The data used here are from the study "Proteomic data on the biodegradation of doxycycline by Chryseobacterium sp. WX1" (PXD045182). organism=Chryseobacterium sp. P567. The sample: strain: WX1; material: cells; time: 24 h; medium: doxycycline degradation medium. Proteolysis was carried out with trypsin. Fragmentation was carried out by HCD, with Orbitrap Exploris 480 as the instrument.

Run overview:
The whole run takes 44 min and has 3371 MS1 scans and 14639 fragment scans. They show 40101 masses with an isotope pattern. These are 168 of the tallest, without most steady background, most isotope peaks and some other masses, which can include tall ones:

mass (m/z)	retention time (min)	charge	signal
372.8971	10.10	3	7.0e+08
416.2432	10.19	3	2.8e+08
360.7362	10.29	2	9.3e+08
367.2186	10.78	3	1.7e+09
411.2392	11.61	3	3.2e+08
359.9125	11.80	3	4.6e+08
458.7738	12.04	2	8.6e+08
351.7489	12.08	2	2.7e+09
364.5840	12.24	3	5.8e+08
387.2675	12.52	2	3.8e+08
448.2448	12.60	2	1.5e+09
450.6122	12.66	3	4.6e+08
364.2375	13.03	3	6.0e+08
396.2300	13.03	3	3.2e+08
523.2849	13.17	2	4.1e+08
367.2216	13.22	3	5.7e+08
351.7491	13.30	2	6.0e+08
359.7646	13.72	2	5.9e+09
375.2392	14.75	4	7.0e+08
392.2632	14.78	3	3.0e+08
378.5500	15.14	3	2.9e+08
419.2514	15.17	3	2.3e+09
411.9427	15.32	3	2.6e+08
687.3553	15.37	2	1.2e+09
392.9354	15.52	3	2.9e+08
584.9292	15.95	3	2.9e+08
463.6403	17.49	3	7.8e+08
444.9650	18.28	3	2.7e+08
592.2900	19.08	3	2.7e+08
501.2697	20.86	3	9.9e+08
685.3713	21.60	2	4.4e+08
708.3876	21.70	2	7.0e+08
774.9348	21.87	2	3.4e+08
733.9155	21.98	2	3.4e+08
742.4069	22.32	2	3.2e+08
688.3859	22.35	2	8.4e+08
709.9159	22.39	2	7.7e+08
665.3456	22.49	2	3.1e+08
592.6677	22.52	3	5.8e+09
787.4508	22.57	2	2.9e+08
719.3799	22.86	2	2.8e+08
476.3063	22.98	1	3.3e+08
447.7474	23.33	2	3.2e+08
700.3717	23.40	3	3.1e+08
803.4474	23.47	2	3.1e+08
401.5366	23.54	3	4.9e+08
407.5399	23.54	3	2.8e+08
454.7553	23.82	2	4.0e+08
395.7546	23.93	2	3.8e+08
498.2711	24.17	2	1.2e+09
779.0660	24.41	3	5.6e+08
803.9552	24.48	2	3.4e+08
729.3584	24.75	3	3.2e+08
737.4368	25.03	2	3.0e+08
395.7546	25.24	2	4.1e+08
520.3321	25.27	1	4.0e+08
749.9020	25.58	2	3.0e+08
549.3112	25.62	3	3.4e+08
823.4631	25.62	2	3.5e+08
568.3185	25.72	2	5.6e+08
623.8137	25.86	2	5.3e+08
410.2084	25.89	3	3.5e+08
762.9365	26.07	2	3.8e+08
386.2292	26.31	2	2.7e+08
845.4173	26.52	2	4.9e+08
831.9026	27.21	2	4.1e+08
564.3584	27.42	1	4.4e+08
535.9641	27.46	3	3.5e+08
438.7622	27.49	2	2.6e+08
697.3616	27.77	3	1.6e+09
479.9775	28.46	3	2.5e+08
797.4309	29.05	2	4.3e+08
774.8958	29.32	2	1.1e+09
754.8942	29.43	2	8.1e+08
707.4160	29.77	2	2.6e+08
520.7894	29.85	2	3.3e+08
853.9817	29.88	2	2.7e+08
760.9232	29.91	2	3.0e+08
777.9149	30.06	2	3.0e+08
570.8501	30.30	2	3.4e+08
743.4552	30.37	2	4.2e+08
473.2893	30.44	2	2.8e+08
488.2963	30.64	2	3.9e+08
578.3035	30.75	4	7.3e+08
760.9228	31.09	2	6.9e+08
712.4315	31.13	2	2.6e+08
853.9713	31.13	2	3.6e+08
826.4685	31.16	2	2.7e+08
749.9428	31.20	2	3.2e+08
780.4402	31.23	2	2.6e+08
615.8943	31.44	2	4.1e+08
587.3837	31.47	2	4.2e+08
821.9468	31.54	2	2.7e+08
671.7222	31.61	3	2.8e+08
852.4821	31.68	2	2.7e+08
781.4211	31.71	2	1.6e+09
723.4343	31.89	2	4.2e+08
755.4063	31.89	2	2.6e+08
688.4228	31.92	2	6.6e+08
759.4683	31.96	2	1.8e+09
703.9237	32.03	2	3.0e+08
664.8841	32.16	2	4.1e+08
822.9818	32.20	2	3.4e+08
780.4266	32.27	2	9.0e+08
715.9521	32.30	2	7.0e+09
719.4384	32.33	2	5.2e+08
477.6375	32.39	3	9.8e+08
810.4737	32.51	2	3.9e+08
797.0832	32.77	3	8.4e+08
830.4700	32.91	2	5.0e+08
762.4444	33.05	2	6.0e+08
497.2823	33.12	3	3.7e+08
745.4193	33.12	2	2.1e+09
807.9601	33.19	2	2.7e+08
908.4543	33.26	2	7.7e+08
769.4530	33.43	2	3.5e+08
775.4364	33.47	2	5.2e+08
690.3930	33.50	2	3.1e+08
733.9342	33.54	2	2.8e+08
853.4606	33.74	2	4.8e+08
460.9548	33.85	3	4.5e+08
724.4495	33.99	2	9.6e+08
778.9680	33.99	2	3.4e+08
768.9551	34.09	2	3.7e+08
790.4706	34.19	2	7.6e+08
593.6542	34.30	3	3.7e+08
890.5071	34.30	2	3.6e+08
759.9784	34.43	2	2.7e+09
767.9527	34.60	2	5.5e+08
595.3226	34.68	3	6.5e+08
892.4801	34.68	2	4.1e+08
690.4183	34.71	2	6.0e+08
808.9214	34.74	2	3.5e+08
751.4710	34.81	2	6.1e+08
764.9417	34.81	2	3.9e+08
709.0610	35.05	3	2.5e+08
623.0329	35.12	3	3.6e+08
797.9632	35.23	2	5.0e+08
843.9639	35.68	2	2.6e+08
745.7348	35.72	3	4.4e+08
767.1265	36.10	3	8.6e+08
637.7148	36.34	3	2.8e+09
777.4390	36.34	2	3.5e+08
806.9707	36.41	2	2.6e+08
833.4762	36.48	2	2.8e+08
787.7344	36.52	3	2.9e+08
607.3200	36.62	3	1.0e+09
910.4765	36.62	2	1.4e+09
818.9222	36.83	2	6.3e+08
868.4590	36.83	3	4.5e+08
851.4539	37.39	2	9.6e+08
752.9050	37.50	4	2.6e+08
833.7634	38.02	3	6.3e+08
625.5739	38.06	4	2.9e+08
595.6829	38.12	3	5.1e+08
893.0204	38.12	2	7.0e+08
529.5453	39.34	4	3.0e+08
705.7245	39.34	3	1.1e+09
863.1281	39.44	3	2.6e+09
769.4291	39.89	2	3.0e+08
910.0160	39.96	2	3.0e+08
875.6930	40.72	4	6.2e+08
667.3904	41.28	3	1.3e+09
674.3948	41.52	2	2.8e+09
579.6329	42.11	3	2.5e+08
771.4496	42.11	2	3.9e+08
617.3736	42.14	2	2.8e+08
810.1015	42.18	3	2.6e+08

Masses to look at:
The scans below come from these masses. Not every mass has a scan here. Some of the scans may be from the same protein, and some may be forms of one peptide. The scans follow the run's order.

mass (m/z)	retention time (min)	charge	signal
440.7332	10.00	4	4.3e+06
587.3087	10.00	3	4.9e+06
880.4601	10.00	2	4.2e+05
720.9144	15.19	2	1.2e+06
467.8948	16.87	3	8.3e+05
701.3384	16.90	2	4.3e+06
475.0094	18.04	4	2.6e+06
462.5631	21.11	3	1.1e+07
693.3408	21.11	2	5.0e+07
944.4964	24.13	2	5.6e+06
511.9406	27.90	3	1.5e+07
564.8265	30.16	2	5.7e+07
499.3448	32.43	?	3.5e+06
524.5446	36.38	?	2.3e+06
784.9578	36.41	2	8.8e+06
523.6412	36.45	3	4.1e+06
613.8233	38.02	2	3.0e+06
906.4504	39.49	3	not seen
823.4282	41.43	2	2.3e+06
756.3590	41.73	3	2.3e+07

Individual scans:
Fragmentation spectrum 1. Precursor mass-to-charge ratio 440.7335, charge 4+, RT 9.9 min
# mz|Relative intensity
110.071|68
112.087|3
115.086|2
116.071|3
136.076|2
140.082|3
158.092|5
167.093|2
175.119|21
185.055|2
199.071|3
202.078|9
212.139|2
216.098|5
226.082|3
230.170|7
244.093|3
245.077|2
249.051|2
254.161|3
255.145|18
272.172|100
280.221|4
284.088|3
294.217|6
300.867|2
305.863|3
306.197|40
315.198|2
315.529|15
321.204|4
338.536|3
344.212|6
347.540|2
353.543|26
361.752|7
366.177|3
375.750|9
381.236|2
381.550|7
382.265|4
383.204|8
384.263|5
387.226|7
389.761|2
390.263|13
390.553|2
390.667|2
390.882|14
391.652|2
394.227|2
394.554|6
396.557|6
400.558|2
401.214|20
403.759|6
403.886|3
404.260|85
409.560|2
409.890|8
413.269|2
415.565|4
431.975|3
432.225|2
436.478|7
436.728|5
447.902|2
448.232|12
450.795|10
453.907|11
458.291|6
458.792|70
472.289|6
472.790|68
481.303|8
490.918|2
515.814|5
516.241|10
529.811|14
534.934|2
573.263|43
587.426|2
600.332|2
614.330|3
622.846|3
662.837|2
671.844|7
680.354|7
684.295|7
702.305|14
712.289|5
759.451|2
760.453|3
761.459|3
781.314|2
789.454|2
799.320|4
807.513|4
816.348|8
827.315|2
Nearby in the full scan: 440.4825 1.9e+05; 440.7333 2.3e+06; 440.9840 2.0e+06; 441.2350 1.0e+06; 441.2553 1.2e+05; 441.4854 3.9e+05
Annotated peaks:
mz,ion
175.119,y1 +R
272.172,y2 +P
401.214,y3 +E
516.241,y4 +D
573.263,y5 +G
702.305,y6 +E
816.348,y7 +N
587.426,b1 +(tmt)-K(tmt)
294.217,b1^2
375.750,b2^2 +Y
807.513,b3 +G
404.260,b3^2
472.790,b4^2 +H
315.529,b4^3
529.811,b5^2 +N
353.543,b5^3
396.557,b6^3 +E
622.846,b7^2 +G
415.565,b7^3
680.354,b8^2 +D
453.907,b8^3
158.092,y1-NH3
254.161,y2-H2O
255.145,y2-NH3
383.204,y3-H2O
684.295,y6-H2O
799.320,y7-NH3
614.330,b7-NH3^2
671.844,b8-NH3^2
436.478,precursor-NH3^4
216.098,internal NE-CO
226.082,internal NE-H2O
244.093,internal NE
245.077,internal DE
110.071,imm. H
112.087,imm. R-NH3
136.076,imm. Y
230.170,whole tag
436.728,precursor-NH3^4 M+1
Possible identities:
1. (tmt)-K(tmt)YGHNEGDEPR | 99%
From: oxoglutarate dehydrogenase (succinyl-transferring) (EU348_07545, A0A411DKZ5, Chryseobacterium indologenes)

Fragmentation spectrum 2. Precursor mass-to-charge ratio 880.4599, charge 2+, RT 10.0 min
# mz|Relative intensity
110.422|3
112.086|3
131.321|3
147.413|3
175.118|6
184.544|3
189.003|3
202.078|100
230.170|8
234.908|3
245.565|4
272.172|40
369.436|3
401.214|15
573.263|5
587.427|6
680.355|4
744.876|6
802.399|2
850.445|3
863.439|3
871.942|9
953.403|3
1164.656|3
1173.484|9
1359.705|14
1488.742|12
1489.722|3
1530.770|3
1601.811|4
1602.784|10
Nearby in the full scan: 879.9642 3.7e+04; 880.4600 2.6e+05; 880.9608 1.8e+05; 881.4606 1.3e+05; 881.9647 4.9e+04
The same neutral mass as scan 1, at another charge and at about the same time. Shared peaks include that scan's b1, b8^2, y1, y2, y3 and y5.
Annotated peaks:
mz,ion
175.118,y1 +R
272.172,y2 +P
401.214,y3 +E
573.263,y5 +GD
953.403,y8 +HNE
1173.484,y10 +YG
587.427,b1 +(tmt)-K(tmt)
1359.705,b8
680.355,b8^2
1488.742,b9 +E
744.876,b9^2
871.942,precursor-NH3^2
112.086,imm. R-NH3
230.170,whole tag
Possible identities:
1. (tmt)-K(tmt)YGHNEGDEPR | 99%
From: oxoglutarate dehydrogenase (succinyl-transferring) (EU348_07545, A0A411DKZ5, Chryseobacterium indologenes)

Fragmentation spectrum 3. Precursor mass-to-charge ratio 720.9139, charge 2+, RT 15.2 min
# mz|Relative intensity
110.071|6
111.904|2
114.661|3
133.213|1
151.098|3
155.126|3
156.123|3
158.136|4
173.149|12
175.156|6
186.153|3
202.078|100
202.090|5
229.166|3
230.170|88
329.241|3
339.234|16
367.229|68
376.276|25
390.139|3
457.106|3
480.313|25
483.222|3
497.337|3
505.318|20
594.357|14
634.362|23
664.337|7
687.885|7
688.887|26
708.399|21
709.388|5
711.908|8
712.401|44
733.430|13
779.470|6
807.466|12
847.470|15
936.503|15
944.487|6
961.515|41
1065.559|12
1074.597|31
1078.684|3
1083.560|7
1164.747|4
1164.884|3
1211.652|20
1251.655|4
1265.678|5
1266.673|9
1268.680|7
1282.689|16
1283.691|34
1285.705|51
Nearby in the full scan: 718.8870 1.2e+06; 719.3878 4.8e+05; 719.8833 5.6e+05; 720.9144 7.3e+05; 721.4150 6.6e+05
Annotated peaks:
mz,ion
376.276,y1 +K(tmt)
505.318,y2 +E
634.362,y3 +E
733.430,y4 +V
847.470,y5 +N
961.515,y6 +N
1074.597,y7 +I
367.229,b1 +(tmt)-H
480.313,b2 +I
594.357,b3 +N
708.399,b4 +N
807.466,b5 +V
936.503,b6 +E
1065.559,b7 +E
944.487,y6-NH3
339.234,a1
779.470,a5
711.908,precursor-H2O^2
712.401,precursor-NH3^2
110.071,imm. H
230.170,whole tag
Possible identities:
1. (tmt)-HINNVEEK(tmt) | 99%
From: oxoglutarate dehydrogenase (succinyl-transferring) (EU348_07545, A0A411DKZ5, Chryseobacterium indologenes)

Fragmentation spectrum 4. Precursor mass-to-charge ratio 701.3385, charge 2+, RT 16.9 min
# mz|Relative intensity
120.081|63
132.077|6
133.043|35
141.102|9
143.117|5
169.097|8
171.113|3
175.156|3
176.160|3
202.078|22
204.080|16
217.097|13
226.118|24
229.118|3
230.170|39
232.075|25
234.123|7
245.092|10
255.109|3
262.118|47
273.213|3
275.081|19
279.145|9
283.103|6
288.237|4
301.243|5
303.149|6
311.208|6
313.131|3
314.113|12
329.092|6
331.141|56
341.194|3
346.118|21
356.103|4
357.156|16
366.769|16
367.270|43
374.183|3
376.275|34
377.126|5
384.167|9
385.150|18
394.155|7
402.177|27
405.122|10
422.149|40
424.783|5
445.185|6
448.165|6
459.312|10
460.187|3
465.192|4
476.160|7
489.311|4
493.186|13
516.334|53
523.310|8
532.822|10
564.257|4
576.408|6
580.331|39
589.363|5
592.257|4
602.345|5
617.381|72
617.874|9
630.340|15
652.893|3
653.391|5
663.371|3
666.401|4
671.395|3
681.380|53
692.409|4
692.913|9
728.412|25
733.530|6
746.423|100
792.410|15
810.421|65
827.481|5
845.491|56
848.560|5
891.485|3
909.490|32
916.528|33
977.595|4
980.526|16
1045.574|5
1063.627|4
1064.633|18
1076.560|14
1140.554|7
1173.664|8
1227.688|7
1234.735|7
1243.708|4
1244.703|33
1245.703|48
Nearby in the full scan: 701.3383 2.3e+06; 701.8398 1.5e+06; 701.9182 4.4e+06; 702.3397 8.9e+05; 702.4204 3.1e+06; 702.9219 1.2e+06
Annotated peaks:
mz,ion
376.275,y1 +K(tmt)
523.310,y2 +M(ox)
580.331,y3 +G
681.380,y4 +T
810.421,y5 +E
909.490,y6 +V
980.526,y7 +A
1140.554,y8 +C(cam)
262.118,b2 +FN
422.149,b3 +C(cam)
493.186,b4 +A
592.257,b5 +V
459.312,y2-CH4SO
516.334,y3-CH4SO
617.381,y4-CH4SO
663.371,y4-H2O
746.423,y5-CH4SO
792.410,y5-H2O
845.491,y6-CH4SO
891.485,y6-H2O
916.528,y7-CH4SO
1076.560,y8-CH4SO
245.092,b2-NH3
405.122,b3-NH3
476.160,b4-NH3
234.123,a2
394.155,a3
465.192,a4
564.257,a5
331.141,internal C(cam)AV
346.118,internal NC(cam)A
445.185,internal NC(cam)AV
460.187,internal C(cam)AVE
120.081,imm. F
133.043,imm. C(cam)
230.170,whole tag
Possible identities:
1. FNC(cam)AVETGM(ox)K(tmt) | 99%
From: oxoglutarate dehydrogenase (succinyl-transferring) (EU348_07545, A0A411DKZ5, Chryseobacterium indologenes)

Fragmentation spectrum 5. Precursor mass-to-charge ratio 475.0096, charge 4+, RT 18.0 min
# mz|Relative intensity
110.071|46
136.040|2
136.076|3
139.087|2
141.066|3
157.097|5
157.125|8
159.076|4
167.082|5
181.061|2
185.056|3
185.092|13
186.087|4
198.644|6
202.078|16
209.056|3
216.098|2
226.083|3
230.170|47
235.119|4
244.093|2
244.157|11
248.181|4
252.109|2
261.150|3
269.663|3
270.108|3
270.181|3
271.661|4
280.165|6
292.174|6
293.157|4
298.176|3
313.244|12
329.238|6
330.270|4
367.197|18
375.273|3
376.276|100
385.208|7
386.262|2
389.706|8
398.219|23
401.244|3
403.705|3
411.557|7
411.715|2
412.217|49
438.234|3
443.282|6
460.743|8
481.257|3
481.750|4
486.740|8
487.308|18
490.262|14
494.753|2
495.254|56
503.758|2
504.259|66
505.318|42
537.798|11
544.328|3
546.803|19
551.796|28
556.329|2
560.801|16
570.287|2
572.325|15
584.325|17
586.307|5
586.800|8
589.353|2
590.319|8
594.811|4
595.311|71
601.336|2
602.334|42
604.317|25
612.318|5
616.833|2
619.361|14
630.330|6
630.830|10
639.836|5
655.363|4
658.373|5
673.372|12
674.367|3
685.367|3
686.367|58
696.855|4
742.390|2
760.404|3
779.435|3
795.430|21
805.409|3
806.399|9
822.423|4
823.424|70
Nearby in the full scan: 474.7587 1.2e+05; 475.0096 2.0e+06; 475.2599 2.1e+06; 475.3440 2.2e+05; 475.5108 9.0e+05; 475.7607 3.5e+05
Annotated peaks:
mz,ion
376.276,y1 +K(tmt)
505.318,y2 +E
619.361,y3 +N
537.798,y8^2
329.238,b1 +(tmt)-V
443.282,b2 +N
572.325,b3 +E
686.367,b4 +N
823.424,b5 +H
412.217,b5^2
460.743,b6^2 +P
504.259,b7^2 +S
560.801,b8^2 +L
604.317,b9^2 +S
639.836,b10^2 +A
696.855,b11^2 +N
487.308,y2-H2O
244.157,y2-H2O^2
602.334,y3-NH3
673.372,y4-NH3
760.404,y5-NH3
805.409,b5-H2O
806.399,b5-NH3
403.705,b5-NH3^2
495.254,b7-H2O^2
551.796,b8-H2O^2
595.311,b9-H2O^2
630.830,b10-H2O^2
544.328,a3
658.373,a4
795.430,a5
141.066,internal SA-H2O
157.097,internal PS-CO
159.076,internal SA
167.082,internal PS-H2O
185.092,internal PS
186.087,internal AN
216.098,internal NE-CO
226.083,internal NE-H2O
235.119,internal HP
244.093,internal NE
252.109,internal NH
280.165,internal PSL-H2O
298.176,internal PSL
385.208,internal PSLS
570.287,internal PSLSAN
110.071,imm. H
230.170,whole tag
Possible identities:
1. (tmt)-VNENHPSLSANEK(tmt) | 99%
From: oxoglutarate dehydrogenase (succinyl-transferring) (EU348_07545, A0A411DKZ5, Chryseobacterium indologenes)

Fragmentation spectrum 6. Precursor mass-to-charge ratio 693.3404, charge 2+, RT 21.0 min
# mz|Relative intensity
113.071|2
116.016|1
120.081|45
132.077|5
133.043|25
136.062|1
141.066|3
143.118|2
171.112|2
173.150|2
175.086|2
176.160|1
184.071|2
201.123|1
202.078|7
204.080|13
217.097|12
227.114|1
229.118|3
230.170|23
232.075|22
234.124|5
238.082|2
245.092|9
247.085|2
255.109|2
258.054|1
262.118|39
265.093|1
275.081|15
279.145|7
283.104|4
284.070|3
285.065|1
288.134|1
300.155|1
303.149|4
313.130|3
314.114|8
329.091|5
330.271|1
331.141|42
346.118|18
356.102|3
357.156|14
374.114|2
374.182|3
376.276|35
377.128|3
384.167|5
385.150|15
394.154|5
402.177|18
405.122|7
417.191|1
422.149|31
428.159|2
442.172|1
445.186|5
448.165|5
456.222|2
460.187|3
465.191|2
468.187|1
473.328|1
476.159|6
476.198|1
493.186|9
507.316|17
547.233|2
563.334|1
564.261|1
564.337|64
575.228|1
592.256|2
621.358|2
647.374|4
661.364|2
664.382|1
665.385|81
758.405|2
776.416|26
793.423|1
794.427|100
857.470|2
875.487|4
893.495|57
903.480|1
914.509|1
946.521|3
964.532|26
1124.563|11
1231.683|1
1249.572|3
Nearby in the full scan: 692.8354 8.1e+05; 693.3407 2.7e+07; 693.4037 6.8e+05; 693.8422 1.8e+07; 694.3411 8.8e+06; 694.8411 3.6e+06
Relative to scan 4, this peptide measures about 16.00 Da lighter. The peaks in common include that scan's b2, b3, b4, b5 and y1. Moved by the same mass: scan 4's y2 to 507.316, y3 to 564.337, y4 to 665.385, y5 to 794.427, y6 to 893.495.
Annotated peaks:
mz,ion
376.276,y1 +K(tmt)
507.316,y2 +M
564.337,y3 +G
665.385,y4 +T
794.427,y5 +E
893.495,y6 +V
964.532,y7 +A
1124.563,y8 +C(cam)
262.118,b2 +FN
422.149,b3 +C(cam)
493.186,b4 +A
592.256,b5 +V
647.374,y4-H2O
776.416,y5-H2O
875.487,y6-H2O
946.521,y7-H2O
245.092,b2-NH3
405.122,b3-NH3
476.159,b4-NH3
575.228,b5-NH3
234.124,a2
394.154,a3
465.191,a4
564.261,a5
143.118,internal AV-CO
171.112,internal AV
201.123,internal VE-CO
204.080,internal C(cam)A-CO
229.118,internal VE
232.075,internal C(cam)A
247.085,internal NC(cam)-CO
275.081,internal NC(cam)
300.155,internal AVE
331.141,internal C(cam)AV
346.118,internal NC(cam)A
445.186,internal NC(cam)AV
460.187,internal C(cam)AVE
120.081,imm. F
133.043,imm. C(cam)
230.170,whole tag
Possible identities:
1. FNC(cam)AVETGMK(tmt) | 99%
From: oxoglutarate dehydrogenase (succinyl-transferring) (EU348_07545, A0A411DKZ5, Chryseobacterium indologenes)

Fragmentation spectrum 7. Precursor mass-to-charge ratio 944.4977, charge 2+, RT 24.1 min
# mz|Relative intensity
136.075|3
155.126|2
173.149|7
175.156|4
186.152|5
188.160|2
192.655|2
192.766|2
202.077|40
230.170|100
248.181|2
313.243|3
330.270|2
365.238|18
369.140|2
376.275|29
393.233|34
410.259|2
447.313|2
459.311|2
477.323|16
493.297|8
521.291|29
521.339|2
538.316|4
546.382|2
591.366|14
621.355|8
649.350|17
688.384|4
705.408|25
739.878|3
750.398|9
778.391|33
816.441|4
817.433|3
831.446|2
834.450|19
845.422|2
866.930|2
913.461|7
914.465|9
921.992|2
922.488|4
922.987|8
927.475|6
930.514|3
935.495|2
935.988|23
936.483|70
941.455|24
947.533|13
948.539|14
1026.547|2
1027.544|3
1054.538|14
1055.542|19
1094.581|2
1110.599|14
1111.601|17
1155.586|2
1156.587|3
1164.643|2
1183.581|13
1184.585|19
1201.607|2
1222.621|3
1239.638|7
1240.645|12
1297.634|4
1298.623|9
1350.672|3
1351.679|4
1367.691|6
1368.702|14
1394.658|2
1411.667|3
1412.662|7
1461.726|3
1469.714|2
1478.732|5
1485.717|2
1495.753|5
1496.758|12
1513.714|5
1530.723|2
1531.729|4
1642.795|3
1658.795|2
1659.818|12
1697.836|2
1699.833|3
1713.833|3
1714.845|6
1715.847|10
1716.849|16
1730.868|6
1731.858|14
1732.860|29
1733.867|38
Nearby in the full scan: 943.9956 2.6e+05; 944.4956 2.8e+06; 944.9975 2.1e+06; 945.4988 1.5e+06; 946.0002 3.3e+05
Annotated peaks:
mz,ion
376.275,y1 +K(tmt)
477.323,y2 +T
591.366,y3 +N
705.408,y4 +N
834.450,y5 +E
947.533,y6 +L
1110.599,y7 +Y
1239.638,y8 +E
1367.691,y9 +Q
1495.753,y10 +Q
393.233,b1 +(tmt)-Y
521.291,b2 +Q
649.350,b3 +Q
778.391,b4 +E
941.455,b5 +Y
1054.538,b6 +L
1183.581,b7 +E
1297.634,b8 +N
1411.667,b9 +N
459.311,y2-H2O
688.384,y4-NH3
816.441,y5-H2O
930.514,y6-NH3
1222.621,y8-NH3
1350.672,y9-NH3
1478.732,y10-NH3
365.238,a1
493.297,a2
621.355,a3
750.398,a4
913.461,a5
1026.547,a6
1155.586,a7
935.495,precursor-H2O^2
935.988,precursor-NH3^2
136.075,imm. Y
230.170,whole tag
948.539,y6 M+1
1111.601,y7 M+1
1156.587,a7 M+1
1184.585,b7 M+1
1351.679,y9-NH3 M+1
Possible identities:
1. (tmt)-YQQEYLENNTK(tmt) | 99%
From: Aldo/keto reductase (EU348_09665, A0A411DM72, Chryseobacterium indologenes)

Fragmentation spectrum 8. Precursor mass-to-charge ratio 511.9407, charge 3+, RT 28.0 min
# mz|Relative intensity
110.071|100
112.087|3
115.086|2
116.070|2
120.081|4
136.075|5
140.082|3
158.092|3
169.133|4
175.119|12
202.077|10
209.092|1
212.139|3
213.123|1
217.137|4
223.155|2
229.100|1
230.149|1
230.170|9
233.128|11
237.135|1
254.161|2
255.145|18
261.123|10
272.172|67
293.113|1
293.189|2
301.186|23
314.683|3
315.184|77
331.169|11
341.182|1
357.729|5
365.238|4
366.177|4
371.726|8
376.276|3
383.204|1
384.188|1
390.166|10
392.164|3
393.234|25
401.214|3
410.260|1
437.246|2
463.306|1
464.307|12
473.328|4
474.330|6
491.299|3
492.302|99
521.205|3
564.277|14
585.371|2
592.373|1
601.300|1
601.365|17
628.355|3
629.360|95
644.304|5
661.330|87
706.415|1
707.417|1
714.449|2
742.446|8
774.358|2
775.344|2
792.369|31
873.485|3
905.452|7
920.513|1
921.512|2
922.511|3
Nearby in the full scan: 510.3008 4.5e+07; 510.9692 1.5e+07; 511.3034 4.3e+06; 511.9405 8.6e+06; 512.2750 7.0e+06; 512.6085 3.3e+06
Annotated peaks:
mz,ion
175.119,y1 +R
272.172,y2 +P
401.214,y3 +E
564.277,y4 +Y
661.330,y5 +P
331.169,y5^2
792.369,y6 +M
905.452,y7 +I
393.234,b1 +(tmt)-Y
492.302,b2 +V
629.360,b3 +H
315.184,b3^2
742.446,b4 +I
371.726,b4^2
873.485,b5 +M
437.246,b5^2
158.092,y1-NH3
254.161,y2-H2O
255.145,y2-NH3
383.204,y3-H2O
384.188,y3-NH3
644.304,y5-NH3
774.358,y6-H2O
775.344,y6-NH3
365.238,a1
464.307,a2
601.365,a3
714.449,a4
229.100,internal MP
233.128,internal PY-CO
237.135,internal VH
261.123,internal PY
293.113,internal YE
390.166,internal PYE
392.164,internal MPY
521.205,internal MPYE
110.071,imm. H
112.087,imm. R-NH3
136.075,imm. Y
230.170,whole tag
Possible identities:
1. (tmt)-YVHIMPYEPR | 99%
From: ATP-grasp domain-containing protein (EU348_07500, A0A411DL99, Chryseobacterium indologenes)

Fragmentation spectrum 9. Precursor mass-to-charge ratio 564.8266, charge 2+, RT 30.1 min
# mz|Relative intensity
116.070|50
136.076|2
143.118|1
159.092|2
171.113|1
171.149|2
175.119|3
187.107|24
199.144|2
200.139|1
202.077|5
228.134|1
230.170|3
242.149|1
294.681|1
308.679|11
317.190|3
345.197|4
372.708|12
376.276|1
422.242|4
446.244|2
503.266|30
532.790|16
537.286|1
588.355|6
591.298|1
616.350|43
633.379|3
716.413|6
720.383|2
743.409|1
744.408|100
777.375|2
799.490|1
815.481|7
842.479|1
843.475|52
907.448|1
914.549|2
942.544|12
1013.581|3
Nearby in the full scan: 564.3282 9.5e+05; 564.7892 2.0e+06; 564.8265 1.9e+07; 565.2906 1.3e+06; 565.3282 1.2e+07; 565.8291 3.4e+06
Annotated peaks:
mz,ion
116.070,y1 +P
187.107,y2 +A
345.197,b1 +(tmt)-D
446.244,b2 +T
503.266,b3 +G
616.350,b4 +I
744.408,b5 +Q
843.475,b6 +V
942.544,b7 +V
1013.581,b8 +A
588.355,a4
716.413,a5
815.481,a6
914.549,a7
143.118,internal GI-CO
171.113,internal GI
171.149,internal VV-CO
199.144,internal VV
200.139,internal QV-CO
228.134,internal QV
242.149,internal IQ
230.170,whole tag
Possible identities:
1. (tmt)-DTGIQVVAP | 99%
From: oxoglutarate dehydrogenase (succinyl-transferring) (EU348_07545, A0A411DKZ5, Chryseobacterium indologenes)

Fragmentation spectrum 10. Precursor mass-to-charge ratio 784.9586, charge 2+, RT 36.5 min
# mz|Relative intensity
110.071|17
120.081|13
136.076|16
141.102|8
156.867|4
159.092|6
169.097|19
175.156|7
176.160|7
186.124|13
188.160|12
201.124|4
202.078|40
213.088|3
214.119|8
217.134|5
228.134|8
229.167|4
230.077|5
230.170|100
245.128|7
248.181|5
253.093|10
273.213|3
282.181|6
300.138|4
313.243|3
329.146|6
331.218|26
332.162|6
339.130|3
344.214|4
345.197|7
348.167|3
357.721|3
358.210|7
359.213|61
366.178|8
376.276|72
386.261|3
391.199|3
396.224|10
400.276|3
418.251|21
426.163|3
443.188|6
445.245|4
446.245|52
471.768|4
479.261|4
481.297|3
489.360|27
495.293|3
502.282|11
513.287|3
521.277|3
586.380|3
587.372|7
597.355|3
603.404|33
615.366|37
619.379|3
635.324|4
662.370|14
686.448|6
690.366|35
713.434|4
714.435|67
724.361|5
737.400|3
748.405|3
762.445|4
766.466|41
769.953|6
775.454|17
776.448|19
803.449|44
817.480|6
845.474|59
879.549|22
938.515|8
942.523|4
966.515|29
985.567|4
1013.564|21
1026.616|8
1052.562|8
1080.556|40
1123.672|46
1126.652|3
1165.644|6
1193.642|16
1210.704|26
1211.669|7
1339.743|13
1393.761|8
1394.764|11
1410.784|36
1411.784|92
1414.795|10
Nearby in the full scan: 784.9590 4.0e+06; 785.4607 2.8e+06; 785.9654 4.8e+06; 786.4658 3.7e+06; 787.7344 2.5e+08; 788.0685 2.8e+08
Annotated peaks:
mz,ion
376.276,y1 +K(tmt)
489.360,y2 +L
603.404,y3 +N
766.466,y4 +Y
879.549,y5 +L
1026.616,y6 +F
1123.672,y7 +P
1210.704,y8 +S
359.213,b1 +(tmt)-E
446.245,b2 +S
690.366,b4 +PF
803.449,b5 +L
966.515,b6 +Y
1080.556,b7 +N
1193.642,b8 +L
586.380,y3-NH3
331.218,a1
418.251,a2
662.370,a4
775.454,a5
938.515,a6
1052.562,a7
1165.644,a8
776.448,precursor-NH3^2
217.134,internal PF-CO
228.134,internal NL
245.128,internal PF
332.162,internal SPF
358.210,internal PFL
391.199,internal LYN
445.245,internal SPFL
521.277,internal PFLY
748.405,internal PFLYNL
120.081,imm. F
136.076,imm. Y
230.170,whole tag
Possible identities:
1. (tmt)-ESPFLYNLK(tmt) | 99%
From: NAD-dependent epimerase/dehydratase family protein (EU348_21895, A0A411DTP5, Chryseobacterium indologenes)

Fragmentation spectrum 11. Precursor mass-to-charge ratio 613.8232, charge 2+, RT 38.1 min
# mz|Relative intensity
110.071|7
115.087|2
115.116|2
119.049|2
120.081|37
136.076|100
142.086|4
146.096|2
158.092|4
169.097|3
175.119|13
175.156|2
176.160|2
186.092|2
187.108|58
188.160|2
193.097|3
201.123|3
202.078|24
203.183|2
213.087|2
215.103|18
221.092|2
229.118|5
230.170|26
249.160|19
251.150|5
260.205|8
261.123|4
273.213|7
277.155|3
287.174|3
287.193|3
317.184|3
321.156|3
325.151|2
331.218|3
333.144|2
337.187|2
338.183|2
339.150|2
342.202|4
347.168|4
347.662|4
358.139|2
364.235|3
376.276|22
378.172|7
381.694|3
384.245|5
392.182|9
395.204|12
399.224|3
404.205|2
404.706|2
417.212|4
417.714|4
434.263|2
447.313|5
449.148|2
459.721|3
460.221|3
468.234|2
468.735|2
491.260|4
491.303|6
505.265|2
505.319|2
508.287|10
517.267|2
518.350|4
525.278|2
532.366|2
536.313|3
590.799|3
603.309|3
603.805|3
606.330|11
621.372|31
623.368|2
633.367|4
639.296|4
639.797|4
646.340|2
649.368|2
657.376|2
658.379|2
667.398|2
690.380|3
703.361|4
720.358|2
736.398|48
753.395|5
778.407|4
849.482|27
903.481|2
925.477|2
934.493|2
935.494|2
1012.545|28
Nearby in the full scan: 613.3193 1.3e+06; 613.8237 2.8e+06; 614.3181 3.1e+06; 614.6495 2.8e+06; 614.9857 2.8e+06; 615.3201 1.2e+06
Annotated peaks:
mz,ion
175.119,y1 +R
338.183,y2 +Y
395.204,y3 +G
508.287,y4 +L
621.372,y5 +L
736.398,y6 +D
849.482,y7 +I
1012.545,y8 +Y
215.103,b2 +DV
158.092,y1-NH3
321.156,y2-NH3
187.108,a2
193.097,internal GY-CO
201.123,internal ID-CO
221.092,internal GY
229.118,internal ID
249.160,internal YI-CO
277.155,internal YI
342.202,internal IDL
392.182,internal YID
399.224,internal DLLG
505.265,internal YIDL
136.076,imm. Y
Possible identities:
1. DVYIDLLGYR | 99%
From: oxoglutarate dehydrogenase (succinyl-transferring) (EU348_07545, A0A411DKZ5, Chryseobacterium indologenes)

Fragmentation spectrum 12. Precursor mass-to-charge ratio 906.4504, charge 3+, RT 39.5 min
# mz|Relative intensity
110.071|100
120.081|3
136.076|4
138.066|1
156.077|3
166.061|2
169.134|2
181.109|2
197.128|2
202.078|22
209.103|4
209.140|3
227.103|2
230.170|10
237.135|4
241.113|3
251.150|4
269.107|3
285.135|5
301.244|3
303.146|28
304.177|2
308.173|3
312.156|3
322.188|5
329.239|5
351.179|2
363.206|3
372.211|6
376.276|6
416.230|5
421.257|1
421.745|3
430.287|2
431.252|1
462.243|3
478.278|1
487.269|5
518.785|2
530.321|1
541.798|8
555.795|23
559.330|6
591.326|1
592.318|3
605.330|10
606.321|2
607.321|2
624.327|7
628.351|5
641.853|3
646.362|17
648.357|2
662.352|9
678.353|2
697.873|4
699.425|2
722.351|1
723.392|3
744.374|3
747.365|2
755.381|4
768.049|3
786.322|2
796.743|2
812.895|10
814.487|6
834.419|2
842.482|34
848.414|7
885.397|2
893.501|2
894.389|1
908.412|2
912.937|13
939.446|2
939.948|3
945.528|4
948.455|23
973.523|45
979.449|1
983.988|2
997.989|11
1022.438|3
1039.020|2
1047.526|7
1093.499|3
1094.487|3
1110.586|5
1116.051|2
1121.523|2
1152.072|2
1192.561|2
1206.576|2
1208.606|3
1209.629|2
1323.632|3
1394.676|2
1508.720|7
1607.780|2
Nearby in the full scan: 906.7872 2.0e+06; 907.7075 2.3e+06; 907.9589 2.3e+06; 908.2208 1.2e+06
Annotated peaks:
mz,ion
303.146,y2 +HF
416.230,y3 +I
487.269,y4 +A
624.327,y5 +H
723.392,y6 +V
893.501,y8 +AV
1208.606,y11 +DAE
1323.632,y12 +D
1394.676,y13 +A
1508.720,y14 +N
1607.780,y15 +V
329.239,b1 +(tmt)-V
430.287,b2 +T
559.330,b3 +E
646.362,b4 +S
842.482,b6 +PV
973.523,b7 +M
1110.586,b8 +H
555.795,b8^2
605.330,b9^2 +V
662.352,b10^2 +N
697.873,b11^2 +A
755.381,b12^2 +D
812.895,b13^2 +D
848.414,b14^2 +A
912.937,b15^2 +E
948.455,b16^2 +A
997.989,b17^2 +V
1047.526,b18^2 +V
1116.051,b19^2 +H
285.135,y2-H2O
628.351,b4-H2O
939.446,b16-H2O^2
939.948,b16-NH3^2
1039.020,b18-NH3^2
301.244,a1
814.487,a6
945.528,a7
169.134,internal PV-CO
181.109,internal HA-CO
197.128,internal PV
209.103,internal HA
209.140,internal HV-CO
237.135,internal HV
241.113,internal MH-CO
251.150,internal IH
269.107,internal MH
308.173,internal VHA
322.188,internal HAI
351.179,internal HVN
421.257,internal VHAI
110.071,imm. H
120.081,imm. F
230.170,whole tag
Possible identities:
1. (tmt)-VTESPVMHVNADDAEAVVHAIHF | 90%
From: oxoglutarate dehydrogenase (succinyl-transferring) (EU348_07545, A0A411DKZ5, Chryseobacterium indologenes)

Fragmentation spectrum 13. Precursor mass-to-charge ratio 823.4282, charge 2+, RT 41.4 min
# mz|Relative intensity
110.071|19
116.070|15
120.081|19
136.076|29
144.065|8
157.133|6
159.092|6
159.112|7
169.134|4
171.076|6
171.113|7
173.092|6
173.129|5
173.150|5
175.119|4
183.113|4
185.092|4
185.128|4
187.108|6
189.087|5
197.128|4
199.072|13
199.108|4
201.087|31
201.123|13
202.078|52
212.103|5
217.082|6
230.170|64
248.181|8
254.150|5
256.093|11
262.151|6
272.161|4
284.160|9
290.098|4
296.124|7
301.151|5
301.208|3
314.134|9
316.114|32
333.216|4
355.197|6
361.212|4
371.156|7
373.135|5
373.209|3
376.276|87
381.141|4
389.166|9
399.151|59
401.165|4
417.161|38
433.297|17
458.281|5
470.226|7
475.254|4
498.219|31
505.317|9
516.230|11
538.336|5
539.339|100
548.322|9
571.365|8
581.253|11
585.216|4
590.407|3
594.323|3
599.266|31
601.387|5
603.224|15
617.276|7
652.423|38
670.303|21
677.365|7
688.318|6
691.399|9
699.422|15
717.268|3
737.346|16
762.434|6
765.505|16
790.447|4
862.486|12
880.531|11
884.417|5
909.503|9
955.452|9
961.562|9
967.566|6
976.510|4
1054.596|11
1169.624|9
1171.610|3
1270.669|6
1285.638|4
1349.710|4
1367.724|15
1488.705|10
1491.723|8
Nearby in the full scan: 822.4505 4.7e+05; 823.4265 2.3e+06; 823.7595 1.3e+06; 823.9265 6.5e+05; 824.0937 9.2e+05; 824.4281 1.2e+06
Annotated peaks:
mz,ion
376.276,y1 +K(tmt)
505.317,y2 +E
691.399,y3 +W
762.434,y4 +A
909.503,y5 +F
1171.610,y7 +FD
1285.638,y8 +N
361.212,b1 +(tmt)-M
475.254,b2 +N
737.346,b4 +FD
884.417,b5 +F
955.452,b6 +A
373.209,y4-NH3^2
333.216,a1
594.323,a3
120.081,imm. F
159.092,imm. W
230.170,whole tag
Possible identities:
1. (tmt)-MNFDFAWEK(tmt) | 99%
From: Glycogen synthase (glgA, A0A411DKZ4, Chryseobacterium indologenes)

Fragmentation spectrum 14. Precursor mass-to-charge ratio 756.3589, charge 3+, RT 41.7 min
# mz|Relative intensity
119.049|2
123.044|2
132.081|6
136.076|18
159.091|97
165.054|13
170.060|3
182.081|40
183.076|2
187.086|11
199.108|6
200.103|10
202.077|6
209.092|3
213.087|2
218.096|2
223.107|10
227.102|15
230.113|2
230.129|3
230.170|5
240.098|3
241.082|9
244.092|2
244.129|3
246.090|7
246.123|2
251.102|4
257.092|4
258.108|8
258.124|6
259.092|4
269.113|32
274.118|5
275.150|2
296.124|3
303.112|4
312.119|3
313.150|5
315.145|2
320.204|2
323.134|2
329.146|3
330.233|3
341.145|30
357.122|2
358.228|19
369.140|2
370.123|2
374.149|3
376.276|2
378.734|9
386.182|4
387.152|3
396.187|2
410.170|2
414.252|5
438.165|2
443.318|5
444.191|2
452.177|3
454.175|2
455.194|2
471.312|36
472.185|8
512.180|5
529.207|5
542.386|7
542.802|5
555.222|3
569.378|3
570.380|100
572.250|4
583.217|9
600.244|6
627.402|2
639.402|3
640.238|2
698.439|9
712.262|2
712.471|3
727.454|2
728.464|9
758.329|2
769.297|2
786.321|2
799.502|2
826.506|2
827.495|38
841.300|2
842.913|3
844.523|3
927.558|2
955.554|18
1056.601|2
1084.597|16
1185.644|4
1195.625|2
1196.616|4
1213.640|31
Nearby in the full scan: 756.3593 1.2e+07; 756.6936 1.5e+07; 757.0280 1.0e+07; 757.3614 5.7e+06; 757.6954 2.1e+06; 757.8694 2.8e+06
Annotated peaks:
mz,ion
182.081,y1 +Y
269.113,y2 +S
455.194,y3 +W
358.228,b1 +(tmt)-Q
471.312,b2 +L
570.380,b3 +V
827.495,b5 +WA
955.554,b6 +Q
1084.597,b7 +E
1213.640,b8 +E
251.102,y2-H2O
1195.625,b8-H2O
1196.616,b8-NH3
330.233,a1
443.318,a2
542.386,a3
799.502,a5
927.558,a6
1056.601,a7
1185.644,a8
199.108,internal EP-CO
200.103,internal AQ
209.092,internal EP-H2O
218.096,internal NM-CO
227.102,internal EP
230.113,internal QE-CO
230.129,internal WA-CO
240.098,internal QE-H2O
241.082,internal EE-H2O
244.092,internal EN
246.090,internal NM
246.123,internal WS-CO
258.108,internal QE
258.124,internal WA
259.092,internal EE
274.118,internal WS
303.112,internal NMG
315.145,internal GAW
323.134,internal PEN-H2O
329.146,internal AQE
341.145,internal PEN
369.140,internal QEE-H2O
374.149,internal NMGA
386.182,internal WAQ
387.152,internal QEE
472.185,internal PENM
529.207,internal PENMG
600.244,internal PENMGA
136.076,imm. Y
159.091,imm. W
230.170,whole tag
Possible identities:
1. (tmt)-QLVWAQEEPENMGAWSY | 99%
From: oxoglutarate dehydrogenase (succinyl-transferring) (EU348_07545, A0A411DKZ5, Chryseobacterium indologenes)

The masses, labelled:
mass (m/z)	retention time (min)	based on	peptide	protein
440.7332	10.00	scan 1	(tmt)-K(tmt)YGHNEGDEPR	oxoglutarate dehydrogenase (succinyl-transferring) (A0A411DKZ5)
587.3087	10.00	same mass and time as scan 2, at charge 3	(tmt)-K(tmt)YGHNEGDEPR	oxoglutarate dehydrogenase (succinyl-transferring) (A0A411DKZ5)
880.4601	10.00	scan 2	(tmt)-K(tmt)YGHNEGDEPR	oxoglutarate dehydrogenase (succinyl-transferring) (A0A411DKZ5)
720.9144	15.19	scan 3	(tmt)-HINNVEEK(tmt)	oxoglutarate dehydrogenase (succinyl-transferring) (A0A411DKZ5)
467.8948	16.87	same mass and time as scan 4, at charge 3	FNC(cam)AVETGM(ox)K(tmt)	oxoglutarate dehydrogenase (succinyl-transferring) (A0A411DKZ5)
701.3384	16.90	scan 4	FNC(cam)AVETGM(ox)K(tmt)	oxoglutarate dehydrogenase (succinyl-transferring) (A0A411DKZ5)
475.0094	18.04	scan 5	(tmt)-VNENHPSLSANEK(tmt)	oxoglutarate dehydrogenase (succinyl-transferring) (A0A411DKZ5)
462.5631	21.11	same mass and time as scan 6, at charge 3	FNC(cam)AVETGMK(tmt)	oxoglutarate dehydrogenase (succinyl-transferring) (A0A411DKZ5)
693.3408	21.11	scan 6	FNC(cam)AVETGMK(tmt)	oxoglutarate dehydrogenase (succinyl-transferring) (A0A411DKZ5)
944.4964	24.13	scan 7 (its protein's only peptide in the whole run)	(tmt)-YQQEYLENNTK(tmt)	Aldo/keto reductase (A0A411DM72) (rests on one peptide)
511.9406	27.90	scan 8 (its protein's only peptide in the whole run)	(tmt)-YVHIMPYEPR	ATP-grasp domain-containing protein (A0A411DL99) (rests on one peptide)
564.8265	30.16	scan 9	(tmt)-DTGIQVVAP	oxoglutarate dehydrogenase (succinyl-transferring) (A0A411DKZ5)
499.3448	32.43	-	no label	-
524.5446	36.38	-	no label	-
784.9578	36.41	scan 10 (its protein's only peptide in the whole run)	(tmt)-ESPFLYNLK(tmt)	NAD-dependent epimerase/dehydratase family protein (A0A411DTP5) (rests on one peptide)
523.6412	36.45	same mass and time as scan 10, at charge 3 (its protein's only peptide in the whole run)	(tmt)-ESPFLYNLK(tmt)	NAD-dependent epimerase/dehydratase family protein (A0A411DTP5) (rests on one peptide)
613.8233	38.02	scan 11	DVYIDLLGYR	oxoglutarate dehydrogenase (succinyl-transferring) (A0A411DKZ5)
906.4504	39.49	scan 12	(tmt)-VTESPVMHVNADDAEAVVHAIHF	oxoglutarate dehydrogenase (succinyl-transferring) (A0A411DKZ5)
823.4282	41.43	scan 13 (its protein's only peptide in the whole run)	(tmt)-MNFDFAWEK(tmt)	glgA (rests on one peptide)
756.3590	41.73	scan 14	(tmt)-QLVWAQEEPENMGAWSY	oxoglutarate dehydrogenase (succinyl-transferring) (A0A411DKZ5)

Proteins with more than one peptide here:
- Scans 1, 2, 3, 4, 5, 6, 9, 11, 12 and 14: 8 peptides of oxoglutarate dehydrogenase (succinyl-transferring) (EU348_07545, A0A411DKZ5, Chryseobacterium indologenes). These scans cover residues 135-144, 170-177, 186-198, 412-434, 445-465, 868-884 and 891-899 of its 938 residues.